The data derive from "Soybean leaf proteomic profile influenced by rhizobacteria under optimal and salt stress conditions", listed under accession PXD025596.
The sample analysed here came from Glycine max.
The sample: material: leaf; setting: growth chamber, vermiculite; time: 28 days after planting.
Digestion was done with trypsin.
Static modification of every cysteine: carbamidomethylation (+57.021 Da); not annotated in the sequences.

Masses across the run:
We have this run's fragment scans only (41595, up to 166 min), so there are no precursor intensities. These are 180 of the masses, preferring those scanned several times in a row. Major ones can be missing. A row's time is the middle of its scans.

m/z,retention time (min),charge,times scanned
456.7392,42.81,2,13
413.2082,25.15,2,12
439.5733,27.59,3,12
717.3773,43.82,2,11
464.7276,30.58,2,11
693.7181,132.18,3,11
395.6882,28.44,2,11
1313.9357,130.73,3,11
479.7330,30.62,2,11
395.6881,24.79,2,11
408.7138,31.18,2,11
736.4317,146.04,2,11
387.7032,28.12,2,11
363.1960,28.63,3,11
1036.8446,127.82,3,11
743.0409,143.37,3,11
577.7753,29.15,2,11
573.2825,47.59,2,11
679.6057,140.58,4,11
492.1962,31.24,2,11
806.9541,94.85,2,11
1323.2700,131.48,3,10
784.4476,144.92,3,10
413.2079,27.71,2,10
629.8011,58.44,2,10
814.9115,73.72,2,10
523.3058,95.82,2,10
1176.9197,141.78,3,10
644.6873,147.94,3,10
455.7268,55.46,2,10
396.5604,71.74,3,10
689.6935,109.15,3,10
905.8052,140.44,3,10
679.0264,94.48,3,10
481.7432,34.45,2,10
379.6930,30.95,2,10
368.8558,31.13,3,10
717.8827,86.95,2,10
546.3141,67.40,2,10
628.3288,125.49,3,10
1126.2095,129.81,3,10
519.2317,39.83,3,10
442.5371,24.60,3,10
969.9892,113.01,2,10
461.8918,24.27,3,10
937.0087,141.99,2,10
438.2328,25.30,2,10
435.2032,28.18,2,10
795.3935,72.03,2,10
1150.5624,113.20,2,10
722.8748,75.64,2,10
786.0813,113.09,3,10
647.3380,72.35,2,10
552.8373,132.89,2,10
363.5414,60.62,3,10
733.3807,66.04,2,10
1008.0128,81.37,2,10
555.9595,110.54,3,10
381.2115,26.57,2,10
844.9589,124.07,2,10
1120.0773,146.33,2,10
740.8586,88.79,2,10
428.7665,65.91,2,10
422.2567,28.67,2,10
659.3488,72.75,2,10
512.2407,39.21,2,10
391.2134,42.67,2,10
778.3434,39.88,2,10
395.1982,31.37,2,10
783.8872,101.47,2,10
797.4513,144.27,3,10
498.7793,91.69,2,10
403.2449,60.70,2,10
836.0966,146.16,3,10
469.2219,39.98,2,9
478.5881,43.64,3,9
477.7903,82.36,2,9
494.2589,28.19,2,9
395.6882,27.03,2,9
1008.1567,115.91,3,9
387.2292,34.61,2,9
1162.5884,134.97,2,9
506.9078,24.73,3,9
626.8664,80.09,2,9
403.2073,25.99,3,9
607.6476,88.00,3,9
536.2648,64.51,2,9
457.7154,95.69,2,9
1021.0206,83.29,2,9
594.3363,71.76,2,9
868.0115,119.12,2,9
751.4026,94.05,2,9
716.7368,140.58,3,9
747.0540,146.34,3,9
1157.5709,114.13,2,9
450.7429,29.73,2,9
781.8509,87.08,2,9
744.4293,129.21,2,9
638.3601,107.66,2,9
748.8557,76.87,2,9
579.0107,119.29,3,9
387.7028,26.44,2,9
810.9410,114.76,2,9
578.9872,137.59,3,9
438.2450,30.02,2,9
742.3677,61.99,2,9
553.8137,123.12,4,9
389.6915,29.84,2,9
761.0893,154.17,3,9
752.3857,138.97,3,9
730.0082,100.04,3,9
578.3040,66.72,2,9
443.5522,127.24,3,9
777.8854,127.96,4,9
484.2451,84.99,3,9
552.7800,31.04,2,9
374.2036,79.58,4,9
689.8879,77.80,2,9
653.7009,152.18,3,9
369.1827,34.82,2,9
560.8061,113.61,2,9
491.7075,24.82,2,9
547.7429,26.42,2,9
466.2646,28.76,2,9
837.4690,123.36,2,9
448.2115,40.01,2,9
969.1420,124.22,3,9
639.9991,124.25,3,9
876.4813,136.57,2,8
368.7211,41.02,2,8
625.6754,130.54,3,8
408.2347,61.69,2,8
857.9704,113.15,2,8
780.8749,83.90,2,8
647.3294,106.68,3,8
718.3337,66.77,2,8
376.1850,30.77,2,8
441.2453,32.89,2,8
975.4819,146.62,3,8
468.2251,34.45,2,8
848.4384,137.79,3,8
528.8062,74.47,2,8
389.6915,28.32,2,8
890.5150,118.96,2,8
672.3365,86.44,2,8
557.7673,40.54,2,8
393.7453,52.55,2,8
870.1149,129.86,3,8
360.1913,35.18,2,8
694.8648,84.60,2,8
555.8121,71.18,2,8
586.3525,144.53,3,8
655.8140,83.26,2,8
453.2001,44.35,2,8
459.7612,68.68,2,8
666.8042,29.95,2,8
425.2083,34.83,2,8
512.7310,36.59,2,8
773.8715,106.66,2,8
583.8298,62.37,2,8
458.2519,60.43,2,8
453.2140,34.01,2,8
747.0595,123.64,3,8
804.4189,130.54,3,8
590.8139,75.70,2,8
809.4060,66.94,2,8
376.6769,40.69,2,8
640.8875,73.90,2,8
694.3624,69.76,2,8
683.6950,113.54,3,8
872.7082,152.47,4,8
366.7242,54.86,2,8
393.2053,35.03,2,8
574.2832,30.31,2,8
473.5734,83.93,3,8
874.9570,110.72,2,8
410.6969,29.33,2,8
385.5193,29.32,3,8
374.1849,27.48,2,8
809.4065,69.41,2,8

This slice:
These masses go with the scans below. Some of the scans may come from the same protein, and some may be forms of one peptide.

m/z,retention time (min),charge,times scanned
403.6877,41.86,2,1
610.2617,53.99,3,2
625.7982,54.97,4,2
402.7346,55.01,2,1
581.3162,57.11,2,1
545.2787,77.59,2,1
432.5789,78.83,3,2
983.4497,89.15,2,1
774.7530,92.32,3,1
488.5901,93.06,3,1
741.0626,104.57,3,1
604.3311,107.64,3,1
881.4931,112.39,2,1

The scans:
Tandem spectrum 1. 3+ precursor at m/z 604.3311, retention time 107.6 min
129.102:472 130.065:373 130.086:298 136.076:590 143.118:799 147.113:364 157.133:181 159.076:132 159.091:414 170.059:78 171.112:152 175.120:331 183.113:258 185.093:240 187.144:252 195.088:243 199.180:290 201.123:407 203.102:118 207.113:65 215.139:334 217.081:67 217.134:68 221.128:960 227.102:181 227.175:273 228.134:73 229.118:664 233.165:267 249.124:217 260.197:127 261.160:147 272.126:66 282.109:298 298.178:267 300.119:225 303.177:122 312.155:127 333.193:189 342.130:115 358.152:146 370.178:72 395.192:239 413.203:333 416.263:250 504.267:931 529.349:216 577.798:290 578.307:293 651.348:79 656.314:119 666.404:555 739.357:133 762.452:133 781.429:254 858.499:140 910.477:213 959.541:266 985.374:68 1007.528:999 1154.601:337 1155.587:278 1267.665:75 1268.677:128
Peak annotations: 175.120 [y1+], 303.177 [y2+], 416.263 [y3+], 529.349 [y4+], 666.404 [y5+], 781.429 [y6+], 910.477 [y7+], 1007.528 [y8+], 504.267 [y8++], 1154.601 [y9+], 577.798 [y9++], 1267.665 [y10+], 229.118 [b2+], 312.155 [b3-H2O+], 413.203 [b4-H2O+], 201.123 [a2+], 342.130 [internal PED]
First choice: LDTTIIFPEDHLLQR, 0.99
Source protein: monodehydroascorbate reductase (NADH) (LOC100819919, I1KPF0)

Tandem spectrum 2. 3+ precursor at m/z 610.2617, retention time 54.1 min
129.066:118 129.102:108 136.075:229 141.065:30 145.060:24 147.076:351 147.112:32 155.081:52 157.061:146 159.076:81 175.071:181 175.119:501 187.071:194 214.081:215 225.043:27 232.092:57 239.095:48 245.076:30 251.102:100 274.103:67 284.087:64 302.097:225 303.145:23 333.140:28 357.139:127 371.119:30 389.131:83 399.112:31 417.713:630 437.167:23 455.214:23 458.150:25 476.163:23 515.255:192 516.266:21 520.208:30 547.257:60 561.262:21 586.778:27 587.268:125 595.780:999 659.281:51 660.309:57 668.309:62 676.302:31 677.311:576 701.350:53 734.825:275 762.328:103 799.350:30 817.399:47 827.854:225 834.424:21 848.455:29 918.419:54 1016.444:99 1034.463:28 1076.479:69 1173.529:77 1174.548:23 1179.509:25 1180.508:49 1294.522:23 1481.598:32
Peak annotations: 175.119 [y1+], 515.255 [y4+], 834.424 [y6+], 417.713 [y6++], 547.257 [y9++], 595.780 [y10++], 677.311 [y11++], 734.825 [y12++], 799.350 [y13++], 827.854 [y14++], 175.071 [b2+], 232.092 [b3+], 476.163 [b5+], 817.399 [y6-NH3+], 1076.479 [y9-NH3+], 1173.529 [y10-NH3+], 586.778 [y10-H2O++], 587.268 [y10-NH3++], 668.309 [y11-H2O++], 157.061 [b2-H2O+], 214.081 [b3-H2O+], 458.150 [b5-H2O+], 147.076 [a2+], 145.060 [internal SG], 155.081 [internal PG], 159.076 [internal GE-CO], 187.071 [internal GE], 245.076 [internal ED], 274.103 [internal SGE], 284.087 [internal GED-H2O], 302.097 [internal GED], 357.139 [internal PGSD], 389.131 [internal SGED], 676.302 [internal PGSDYR], 136.075 [Y immonium]
First choice: SSGEDYPGSDYRPQDR, 0.99
Source protein: Phosphatidylinositol-specific phospholipase C X domain-containing protein (LOC100805096, I1K702)

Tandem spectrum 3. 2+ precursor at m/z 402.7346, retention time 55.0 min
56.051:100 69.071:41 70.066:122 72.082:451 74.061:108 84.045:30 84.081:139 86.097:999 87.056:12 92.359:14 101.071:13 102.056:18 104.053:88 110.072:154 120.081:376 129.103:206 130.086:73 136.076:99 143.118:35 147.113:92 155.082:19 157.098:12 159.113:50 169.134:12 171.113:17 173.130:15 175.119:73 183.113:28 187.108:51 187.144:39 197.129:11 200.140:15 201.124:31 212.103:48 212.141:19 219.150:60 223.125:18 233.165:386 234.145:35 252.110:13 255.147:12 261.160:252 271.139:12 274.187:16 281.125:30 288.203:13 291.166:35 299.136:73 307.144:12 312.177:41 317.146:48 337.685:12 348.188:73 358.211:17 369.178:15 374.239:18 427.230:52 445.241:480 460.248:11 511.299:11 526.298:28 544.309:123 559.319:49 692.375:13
Peak annotations: 147.113 [y1+], 234.145 [y2+], 291.166 [y3+], 348.188 [y4+], 445.241 [y5+], 223.125 [y5++], 544.309 [y6+], 261.160 [b2+], 129.103 [y1-H2O+], 130.086 [y1-NH3+], 427.230 [y5-H2O+], 526.298 [y6-H2O+], 233.165 [a2+], 155.082 [internal PG], 169.134 [internal VP-CO], 197.129 [internal VP], 212.103 [internal PGG], 299.136 [internal PGGS], 70.066 [P immonium], 72.082 [V immonium], 84.081 [K-NH3 immonium], 86.097 [L/I immonium], 120.081 [F immonium]
First choice: IFVPGGSK, 0.99
Source protein: PsbP C-terminal domain-containing protein (LOC100812488, A0A0R0HTS2)

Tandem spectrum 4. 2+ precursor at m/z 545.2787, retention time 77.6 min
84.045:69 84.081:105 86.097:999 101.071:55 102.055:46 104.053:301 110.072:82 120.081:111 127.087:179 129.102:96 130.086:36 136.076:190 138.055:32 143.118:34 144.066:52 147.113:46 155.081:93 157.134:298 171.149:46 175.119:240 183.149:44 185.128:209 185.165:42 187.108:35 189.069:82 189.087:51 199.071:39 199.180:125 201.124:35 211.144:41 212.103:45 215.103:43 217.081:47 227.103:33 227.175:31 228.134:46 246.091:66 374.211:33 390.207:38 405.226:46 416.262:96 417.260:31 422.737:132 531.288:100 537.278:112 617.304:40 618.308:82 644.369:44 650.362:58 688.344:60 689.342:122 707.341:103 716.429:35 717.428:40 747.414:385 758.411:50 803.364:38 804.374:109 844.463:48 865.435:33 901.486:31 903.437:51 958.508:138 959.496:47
Peak annotations: 175.119 [y1+], 390.207 [y3+], 537.278 [y4+], 650.362 [y5+], 747.414 [y6+], 374.211 [y6++], 844.463 [y7+], 422.737 [y7++], 901.486 [y8+], 958.508 [y9+], 189.069 [b2+], 246.091 [b3+], 127.087 [internal GP-CO], 155.081 [internal GP], 183.149 [internal PL-CO], 211.144 [internal PL], 212.103 [internal GGP], 84.045 [Q-NH3 immonium], 86.097 [L/I immonium], 101.071 [Q immonium], 104.053 [M immonium], 120.081 [F immonium]
First choice: MGGPPLFSQR, 0.99
Source protein: Two-on-two hemoglobin-3 (GLYMA_14G140400, I1M9X1)

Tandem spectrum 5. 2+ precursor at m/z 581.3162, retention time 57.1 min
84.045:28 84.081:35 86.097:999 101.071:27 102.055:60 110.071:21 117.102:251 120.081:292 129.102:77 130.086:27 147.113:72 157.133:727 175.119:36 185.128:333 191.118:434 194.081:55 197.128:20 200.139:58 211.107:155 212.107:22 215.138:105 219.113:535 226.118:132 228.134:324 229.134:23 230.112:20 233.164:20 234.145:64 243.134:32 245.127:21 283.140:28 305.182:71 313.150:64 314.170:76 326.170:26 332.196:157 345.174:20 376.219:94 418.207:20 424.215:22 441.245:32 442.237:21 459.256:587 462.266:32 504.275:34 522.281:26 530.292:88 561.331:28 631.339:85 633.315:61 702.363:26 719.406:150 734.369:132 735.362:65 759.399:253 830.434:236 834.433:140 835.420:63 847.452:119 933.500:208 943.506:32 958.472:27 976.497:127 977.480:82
Peak annotations: 147.113 [y1+], 234.145 [y2+], 459.256 [y4+], 530.292 [y5+], 631.339 [y6+], 759.399 [y8+], 830.434 [y9+], 219.113 [b2+], 332.196 [b3+], 129.102 [y1-H2O+], 130.086 [y1-NH3+], 345.174 [y3-NH3+], 441.245 [y4-H2O+], 191.118 [a2+], 226.118 [internal PQ], 230.112 [internal GAT], 313.150 [internal PQS], 84.045 [Q-NH3 immonium], 84.081 [K-NH3 immonium], 86.097 [L/I immonium], 101.071 [Q immonium], 120.081 [F immonium]
First choice: AFIAGATAPQSK, 0.99
Source protein: PsbP C-terminal domain-containing protein (LOC100812488, A0A0R0HTS2)
Probably co-isolated: AIELTEQAGTK/2 at m/z 580.81, with 185.128 [b2+], 305.182 [y3+], 314.170 [b3+], 376.219 [y4+], 504.275 [y5+], 633.315 [y6+], 734.369 [y7+], 847.452 [y8+], 976.497 [y9+]

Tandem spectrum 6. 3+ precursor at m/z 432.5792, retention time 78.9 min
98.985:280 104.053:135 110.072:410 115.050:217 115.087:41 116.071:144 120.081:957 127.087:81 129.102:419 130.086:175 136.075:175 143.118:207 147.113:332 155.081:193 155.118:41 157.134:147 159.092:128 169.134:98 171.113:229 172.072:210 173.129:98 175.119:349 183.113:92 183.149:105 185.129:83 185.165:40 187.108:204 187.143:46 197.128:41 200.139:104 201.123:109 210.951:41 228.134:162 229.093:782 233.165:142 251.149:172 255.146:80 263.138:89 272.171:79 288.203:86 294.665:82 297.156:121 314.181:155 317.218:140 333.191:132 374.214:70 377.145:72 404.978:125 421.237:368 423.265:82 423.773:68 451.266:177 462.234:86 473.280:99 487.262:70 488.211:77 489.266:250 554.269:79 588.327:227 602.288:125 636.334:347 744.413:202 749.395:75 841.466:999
Peak annotations: 175.119 [y1+], 288.203 [y2+], 451.266 [y3+], 588.327 [y4+], 294.665 [y4++], 744.413 [y6+], 841.466 [y7+], 421.237 [y7++], 171.113 [b2+], 228.134 [b3+], 143.118 [a2+], 200.139 [a3+], 229.093 [internal GGN], 554.269 [internal PGVHY], 110.072 [H immonium], 136.075 [Y immonium]
First choice: IGGNLPGVHYIR, 0.99
Source protein: monodehydroascorbate reductase (NADH) (LOC100819919, I1KPF0)

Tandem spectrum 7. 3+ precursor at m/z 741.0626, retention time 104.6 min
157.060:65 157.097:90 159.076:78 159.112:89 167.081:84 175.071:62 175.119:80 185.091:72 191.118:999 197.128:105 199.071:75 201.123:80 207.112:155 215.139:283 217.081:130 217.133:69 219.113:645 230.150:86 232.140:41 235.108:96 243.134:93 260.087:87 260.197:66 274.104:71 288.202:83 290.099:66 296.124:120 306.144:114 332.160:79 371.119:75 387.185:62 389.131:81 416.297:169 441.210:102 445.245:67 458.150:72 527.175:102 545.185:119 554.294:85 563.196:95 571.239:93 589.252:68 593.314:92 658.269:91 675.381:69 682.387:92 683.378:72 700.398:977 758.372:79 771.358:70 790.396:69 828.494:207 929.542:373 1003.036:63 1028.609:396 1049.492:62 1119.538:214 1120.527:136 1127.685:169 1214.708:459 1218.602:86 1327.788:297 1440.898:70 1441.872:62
Peak annotations: 260.197 [y2+], 700.398 [y6+], 828.494 [y7+], 929.542 [y8+], 1028.609 [y9+], 1127.685 [y10+], 1214.708 [y11+], 1327.788 [y12+], 219.113 [b2+], 306.144 [b3+], 682.387 [y6-H2O+], 683.378 [y6-NH3+], 191.118 [a2+], 157.060 [internal SS-H2O], 159.076 [internal AS], 175.071 [internal SS], 199.071 [internal SE-H2O], 201.123 [internal LS], 215.139 [internal EI-CO], 217.081 [internal SE], 230.150 [internal TK], 243.134 [internal EI], 260.087 [internal SDG], 274.104 [internal GSE], 290.099 [internal SSD], 387.185 [internal GSEI], 389.131 [internal DGSE], 441.210 [internal PTNQ], 554.294 [internal PTNQL]
First choice: FASSDGSEILSVVTKPTNQLK, 0.99
Source protein: PsbP C-terminal domain-containing protein (LOC100812488, A0A0R0HTS2)

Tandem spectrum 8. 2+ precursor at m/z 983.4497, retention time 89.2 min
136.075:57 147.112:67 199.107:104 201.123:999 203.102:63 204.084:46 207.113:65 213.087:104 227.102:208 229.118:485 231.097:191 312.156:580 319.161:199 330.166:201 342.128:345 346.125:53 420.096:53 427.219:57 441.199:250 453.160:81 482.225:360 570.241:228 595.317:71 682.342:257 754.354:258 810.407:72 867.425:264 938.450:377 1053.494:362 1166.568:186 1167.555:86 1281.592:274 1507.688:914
Peak annotations: 147.112 [y1+], 319.161 [y3+], 482.225 [y4+], 595.317 [y5+], 682.342 [y6+], 810.407 [y7+], 867.425 [y8+], 938.450 [y9+], 1053.494 [y10+], 1166.568 [y11+], 1281.592 [y12+], 1507.688 [y14+], 754.354 [y14++], 229.118 [b2+], 330.166 [b3+], 312.156 [b3-H2O+], 441.199 [b4-H2O+], 201.123 [a2+], 199.107 [internal EP-CO], 203.102 [internal TE-CO], 213.087 [internal TE-H2O], 227.102 [internal EP], 231.097 [internal TE], 342.128 [internal PED], 570.241 [internal PEDLD], 136.075 [Y immonium]
First choice: DITEPEDLDAGQSLYGDK, 0.99
Source protein: PsbP C-terminal domain-containing protein (LOC100812488, A0A0R0HTS2)

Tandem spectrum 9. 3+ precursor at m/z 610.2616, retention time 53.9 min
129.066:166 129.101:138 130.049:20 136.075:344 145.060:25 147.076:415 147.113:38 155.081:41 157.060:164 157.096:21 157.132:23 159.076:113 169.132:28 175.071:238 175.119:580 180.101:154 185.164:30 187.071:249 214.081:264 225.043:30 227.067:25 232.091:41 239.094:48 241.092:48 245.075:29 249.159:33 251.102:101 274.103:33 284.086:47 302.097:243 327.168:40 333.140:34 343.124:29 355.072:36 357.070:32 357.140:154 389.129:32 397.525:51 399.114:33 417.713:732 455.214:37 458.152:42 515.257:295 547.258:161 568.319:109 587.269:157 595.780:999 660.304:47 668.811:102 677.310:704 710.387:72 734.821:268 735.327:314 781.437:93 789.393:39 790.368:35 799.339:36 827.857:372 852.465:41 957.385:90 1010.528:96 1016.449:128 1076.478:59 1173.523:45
Same precursor as scan 2 and at about the same time. Shared peaks include scan 2's y4+, y6++, y9++, y10++, y11++, y12++, y13++ and y14++.
Peak annotations: 175.119 [y1+], 515.257 [y4+], 417.713 [y6++], 547.258 [y9++], 595.780 [y10++], 677.310 [y11++], 734.821 [y12++], 799.339 [y13++], 827.857 [y14++], 175.071 [b2+], 232.091 [b3+], 1076.478 [y9-NH3+], 1173.523 [y10-NH3+], 587.269 [y10-NH3++], 157.060 [b2-H2O+], 214.081 [b3-H2O+], 343.124 [b4-H2O+], 458.152 [b5-H2O+], 147.076 [a2+], 145.060 [internal SG], 155.081 [internal PG], 159.076 [internal GE-CO], 187.071 [internal GE], 227.067 [internal ED-H2O], 245.075 [internal ED], 274.103 [internal SGE], 284.086 [internal GED-H2O], 302.097 [internal GED], 357.140 [internal PGSD], 389.129 [internal SGED], 136.075 [Y immonium], 735.327 [y12++ M+1]
First choice: SSGEDYPGSDYRPQDR, 0.99
Source protein: Phosphatidylinositol-specific phospholipase C X domain-containing protein (LOC100805096, I1K702)

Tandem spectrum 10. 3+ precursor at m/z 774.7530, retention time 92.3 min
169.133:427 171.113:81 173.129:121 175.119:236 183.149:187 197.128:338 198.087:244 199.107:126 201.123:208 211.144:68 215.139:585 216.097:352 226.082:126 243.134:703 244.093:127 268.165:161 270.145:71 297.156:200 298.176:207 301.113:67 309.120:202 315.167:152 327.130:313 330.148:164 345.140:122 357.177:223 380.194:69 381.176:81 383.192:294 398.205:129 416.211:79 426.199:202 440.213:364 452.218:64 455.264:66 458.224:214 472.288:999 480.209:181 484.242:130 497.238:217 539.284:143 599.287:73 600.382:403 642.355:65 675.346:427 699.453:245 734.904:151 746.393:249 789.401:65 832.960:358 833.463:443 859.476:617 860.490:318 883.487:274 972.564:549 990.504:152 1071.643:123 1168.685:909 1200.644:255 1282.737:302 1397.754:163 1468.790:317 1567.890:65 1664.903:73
Peak annotations: 175.119 [y1+], 472.288 [y4+], 600.382 [y5+], 699.453 [y6+], 859.476 [y7+], 972.564 [y8+], 1071.643 [y9+], 1168.685 [y10+], 1282.737 [y11+], 1397.754 [y12+], 1468.790 [y13+], 734.904 [y13++], 1664.903 [y15+], 832.960 [y15++], 883.487 [y16++], 243.134 [b2+], 357.177 [b3+], 458.224 [b4+], 455.264 [y4-NH3+], 440.213 [b4-H2O+], 539.284 [b5-H2O+], 215.139 [a2+], 169.133 [internal PV-CO], 171.113 [internal VA], 173.129 [internal TV-CO], 197.128 [internal PV], 198.087 [internal NT-H2O], 199.107 [internal TP], 201.123 [internal TV], 216.097 [internal NT], 226.082 [internal EN-H2O], 244.093 [internal EN], 268.165 [internal PVA], 297.156 [internal NTV-H2O], 298.176 [internal VTP], 301.113 [internal ADN], 315.167 [internal NTV], 327.130 [internal DNP], 345.140 [internal ENT], 383.192 [internal PVAD], 416.211 [internal NTVT], 426.199 [internal DNPV], 497.238 [internal PVADN], 833.463 [y15++ M+1]
First choice: IENTVTPVADNPVLCVKPVTR, 0.99
Source protein: Phosphatidylinositol-specific phospholipase C X domain-containing protein (LOC100805096, I1K702)

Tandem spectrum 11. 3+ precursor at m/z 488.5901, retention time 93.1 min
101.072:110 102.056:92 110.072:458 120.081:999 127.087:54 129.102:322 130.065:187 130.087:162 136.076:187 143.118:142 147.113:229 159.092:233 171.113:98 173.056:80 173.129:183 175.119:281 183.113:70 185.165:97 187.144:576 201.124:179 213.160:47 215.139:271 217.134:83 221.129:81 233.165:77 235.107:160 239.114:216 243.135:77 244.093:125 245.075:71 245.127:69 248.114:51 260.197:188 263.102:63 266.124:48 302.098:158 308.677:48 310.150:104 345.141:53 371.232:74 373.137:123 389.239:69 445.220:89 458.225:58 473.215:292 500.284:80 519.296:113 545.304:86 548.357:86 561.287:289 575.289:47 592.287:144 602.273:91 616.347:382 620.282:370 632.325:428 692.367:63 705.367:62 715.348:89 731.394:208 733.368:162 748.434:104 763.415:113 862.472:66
Peak annotations: 147.113 [y1+], 260.197 [y2+], 389.239 [y3+], 561.287 [y5+], 632.325 [y6+], 731.394 [y7+], 239.114 [b2+], 310.150 [b3+], 473.215 [b4+], 620.282 [b5+], 733.368 [b6+], 129.102 [y1-H2O+], 130.087 [y1-NH3+], 371.232 [y3-H2O+], 602.273 [b5-H2O+], 445.220 [a4+], 592.287 [a5+], 143.118 [internal VA-CO], 171.113 [internal VA], 173.056 [internal GD], 185.165 [internal LV-CO], 213.160 [internal LV], 215.139 [internal EL-CO], 235.107 [internal AY], 243.135 [internal EL], 244.093 [internal AGD], 245.075 [internal DE], 302.098 [internal GDE], 373.137 [internal AGDE], 102.056 [E immonium], 110.072 [H immonium], 120.081 [F immonium], 136.076 [Y immonium]
First choice: HTAYFLVAGDELK, 0.99
Source protein: Two-on-two hemoglobin-3 (GLYMA_14G140400, I1M9X1)

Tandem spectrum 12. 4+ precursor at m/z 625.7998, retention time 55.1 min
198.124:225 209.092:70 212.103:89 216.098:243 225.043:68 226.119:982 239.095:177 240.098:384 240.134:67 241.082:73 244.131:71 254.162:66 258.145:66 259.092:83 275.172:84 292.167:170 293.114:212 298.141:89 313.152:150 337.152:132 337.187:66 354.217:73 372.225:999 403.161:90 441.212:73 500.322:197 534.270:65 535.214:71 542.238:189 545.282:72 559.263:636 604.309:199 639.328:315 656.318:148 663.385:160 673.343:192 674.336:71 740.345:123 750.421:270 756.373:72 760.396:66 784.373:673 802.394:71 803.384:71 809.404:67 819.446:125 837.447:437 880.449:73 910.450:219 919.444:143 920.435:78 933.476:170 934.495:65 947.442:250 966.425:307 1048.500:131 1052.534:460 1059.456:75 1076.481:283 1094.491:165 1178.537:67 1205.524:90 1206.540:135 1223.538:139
Peak annotations: 275.172 [y2+], 372.225 [y3+], 500.322 [y4+], 663.385 [y5+], 750.421 [y6+], 837.447 [y7+], 1052.534 [y9+], 639.328 [y11++], 674.336 [b5+], 802.394 [b6+], 1094.491 [b8+], 1223.538 [b9+], 258.145 [y2-NH3+], 354.217 [y3-H2O+], 819.446 [y7-H2O+], 240.098 [b2-H2O+], 241.082 [b2-NH3+], 403.161 [b3-H2O+], 559.263 [b4-H2O+], 656.318 [b5-H2O+], 784.373 [b6-H2O+], 947.442 [b7-H2O+], 1076.481 [b8-H2O+], 1205.524 [b9-H2O+], 198.124 [internal PQ-CO], 216.098 [internal QS], 226.119 [internal PQ], 254.162 [internal RP], 259.092 [internal EE], 292.167 [internal YK], 293.114 [internal YE], 313.152 [internal PQS], 441.212 [internal PQSQ], 545.282 [internal QYRP]
First choice: EQYRPQYEEPQSQSSYKPQK, 0.99
Source protein: EndoU domain-containing protein (LOC100813919, I1MVA1)

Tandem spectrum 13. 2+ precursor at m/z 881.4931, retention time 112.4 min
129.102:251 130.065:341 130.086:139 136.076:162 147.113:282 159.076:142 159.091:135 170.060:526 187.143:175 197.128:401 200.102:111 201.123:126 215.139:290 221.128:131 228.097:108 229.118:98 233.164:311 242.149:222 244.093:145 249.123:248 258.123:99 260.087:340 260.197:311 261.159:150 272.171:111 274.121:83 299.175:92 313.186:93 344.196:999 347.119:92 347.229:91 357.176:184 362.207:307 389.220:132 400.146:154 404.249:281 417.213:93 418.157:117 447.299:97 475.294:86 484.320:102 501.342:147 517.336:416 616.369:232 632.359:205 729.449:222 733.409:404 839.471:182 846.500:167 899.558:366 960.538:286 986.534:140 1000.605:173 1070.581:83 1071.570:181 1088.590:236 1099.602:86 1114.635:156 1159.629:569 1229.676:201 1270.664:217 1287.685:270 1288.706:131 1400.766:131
Peak annotations: 147.113 [y1+], 260.197 [y2+], 347.229 [y3+], 404.249 [y4+], 517.336 [y5+], 632.359 [y6+], 733.409 [y7+], 846.500 [y8+], 960.538 [y9+], 1088.590 [y10+], 1159.629 [y11+], 1287.685 [y12+], 1400.766 [y13+], 215.139 [b2+], 362.207 [b3+], 475.294 [b4+], 129.102 [y1-H2O+], 130.086 [y1-NH3+], 1070.581 [y10-H2O+], 1071.570 [y10-NH3+], 1270.664 [y12-NH3+], 197.128 [b2-H2O+], 344.196 [b3-H2O+], 187.143 [a2+], 447.299 [a4+], 200.102 [internal QA], 201.123 [internal SL], 221.128 [internal TF-CO], 229.118 [internal DL], 233.164 [internal FL-CO], 242.149 [internal LQ], 249.123 [internal TF], 261.159 [internal FL], 313.186 [internal LQA], 389.220 [internal FLQ]
First choice: ITFLQAQNITDLGSLK, 0.99
Source protein: PsbP C-terminal domain-containing protein (LOC100812488, A0A0R0HTS2)

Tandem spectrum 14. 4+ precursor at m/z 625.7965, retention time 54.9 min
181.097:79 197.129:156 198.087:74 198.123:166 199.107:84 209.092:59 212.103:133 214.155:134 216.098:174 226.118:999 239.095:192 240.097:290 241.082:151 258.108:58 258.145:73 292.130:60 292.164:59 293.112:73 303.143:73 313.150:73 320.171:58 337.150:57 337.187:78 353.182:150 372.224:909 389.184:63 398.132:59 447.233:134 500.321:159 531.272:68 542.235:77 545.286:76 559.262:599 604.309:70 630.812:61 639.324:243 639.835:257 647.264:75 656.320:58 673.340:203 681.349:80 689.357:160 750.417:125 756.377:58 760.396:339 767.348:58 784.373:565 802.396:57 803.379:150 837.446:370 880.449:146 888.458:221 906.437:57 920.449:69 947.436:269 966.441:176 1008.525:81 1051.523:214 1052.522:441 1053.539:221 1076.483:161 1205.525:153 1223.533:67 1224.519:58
The same precursor as scan 12 and at about the same time. The peaks in common include scan 12's b6+, b9+, y3+, y4+, y6+, y7+, y9+ and y11++.
Peak annotations: 372.224 [y3+], 500.321 [y4+], 750.417 [y6+], 837.446 [y7+], 1052.522 [y9+], 639.324 [y11++], 258.108 [b2+], 802.396 [b6+], 1223.533 [b9+], 258.145 [y2-NH3+], 630.812 [y11-NH3++], 240.097 [b2-H2O+], 241.082 [b2-NH3+], 559.262 [b4-H2O+], 656.320 [b5-H2O+], 784.373 [b6-H2O+], 947.436 [b7-H2O+], 1076.483 [b8-H2O+], 1205.525 [b9-H2O+], 198.087 [internal QS-H2O], 198.123 [internal PQ-CO], 216.098 [internal QS], 226.118 [internal PQ], 292.130 [internal QY], 292.164 [internal YK], 293.112 [internal YE], 313.150 [internal PQS], 320.171 [internal YR], 389.184 [internal PQY], 545.286 [internal QYRP], 647.264 [internal PQYEE]
First choice: EQYRPQYEEPQSQSSYKPQK, 0.90
Source protein: EndoU domain-containing protein (LOC100813919, I1MVA1)

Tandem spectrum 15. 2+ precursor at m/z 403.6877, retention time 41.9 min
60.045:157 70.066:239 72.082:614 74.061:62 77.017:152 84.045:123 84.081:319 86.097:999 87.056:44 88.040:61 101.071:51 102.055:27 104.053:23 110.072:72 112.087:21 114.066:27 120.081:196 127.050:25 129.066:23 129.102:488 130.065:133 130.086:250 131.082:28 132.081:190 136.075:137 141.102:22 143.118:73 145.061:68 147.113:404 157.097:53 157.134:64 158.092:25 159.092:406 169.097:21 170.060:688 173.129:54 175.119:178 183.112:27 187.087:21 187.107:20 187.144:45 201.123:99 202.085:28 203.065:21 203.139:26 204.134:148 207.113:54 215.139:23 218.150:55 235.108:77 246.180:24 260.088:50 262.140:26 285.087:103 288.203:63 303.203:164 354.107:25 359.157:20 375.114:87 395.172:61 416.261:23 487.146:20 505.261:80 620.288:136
Peak annotations: 147.113 [y1+], 246.180 [y2+], 303.203 [y3+], 505.261 [y5+], 620.288 [y6+], 129.102 [y1-H2O+], 130.086 [y1-NH3+], 395.172 [precursor-NH3++], 260.088 [internal SDG], 359.157 [internal SDGV], 375.114 [internal DSDG], 60.045 [S immonium], 72.082 [V immonium], 84.081 [K-NH3 immonium], 88.040 [D immonium], 159.092 [W immonium]
First choice: WDSDGVK, 0.99
Source protein: PsbP C-terminal domain-containing protein (LOC100812488, A0A0R0HTS2)

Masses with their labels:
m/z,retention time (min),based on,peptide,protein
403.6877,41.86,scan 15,WDSDGVK,PsbP C-terminal domain-containing protein (A0A0R0HTS2)
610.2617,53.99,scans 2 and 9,SSGEDYPGSDYRPQDR,Phosphatidylinositol-specific phospholipase C X domain-containing protein (I1K702)
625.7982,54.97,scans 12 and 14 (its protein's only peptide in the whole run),EQYRPQYEEPQSQSSYKPQK,EndoU domain-containing protein (I1MVA1) (rests on one peptide)
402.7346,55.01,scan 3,IFVPGGSK,PsbP C-terminal domain-containing protein (A0A0R0HTS2)
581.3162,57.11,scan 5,AFIAGATAPQSK,PsbP C-terminal domain-containing protein (A0A0R0HTS2)
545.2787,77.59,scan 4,MGGPPLFSQR,Two-on-two hemoglobin-3 (I1M9X1)
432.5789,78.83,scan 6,IGGNLPGVHYIR,monodehydroascorbate reductase (NADH) (I1KPF0)
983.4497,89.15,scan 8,DITEPEDLDAGQSLYGDK,PsbP C-terminal domain-containing protein (A0A0R0HTS2)
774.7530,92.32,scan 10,IENTVTPVADNPVLCVKPVTR,Phosphatidylinositol-specific phospholipase C X domain-containing protein (I1K702)
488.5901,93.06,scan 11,HTAYFLVAGDELK,Two-on-two hemoglobin-3 (I1M9X1)
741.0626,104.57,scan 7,FASSDGSEILSVVTKPTNQLK,PsbP C-terminal domain-containing protein (A0A0R0HTS2)
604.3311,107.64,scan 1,LDTTIIFPEDHLLQR,monodehydroascorbate reductase (NADH) (I1KPF0)
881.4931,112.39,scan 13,ITFLQAQNITDLGSLK,PsbP C-terminal domain-containing protein (A0A0R0HTS2)

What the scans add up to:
- Scans 1 and 6: 2 peptides of monodehydroascorbate reductase (NADH) (LOC100819919, I1KPF0). These scans cover residues 181-192 and 231-245 of its 488 residues.
- Scans 2, 9 and 10: 2 peptides of Phosphatidylinositol-specific phospholipase C X domain-containing protein (LOC100805096, I1K702). These scans cover residues 27-42 and 247-267 of its 317 residues.
- Scans 3, 5, 7, 8, 13 and 15: 6 peptides of PsbP C-terminal domain-containing protein (LOC100812488, A0A0R0HTS2). These scans cover residues 95-112, 122-158, 163-170 and 211-229 of its 240 residues.
- Scans 4 and 11: 2 peptides of Two-on-two hemoglobin-3 (GLYMA_14G140400, I1M9X1). These scans cover residues 79-88 and 139-151 of its 169 residues.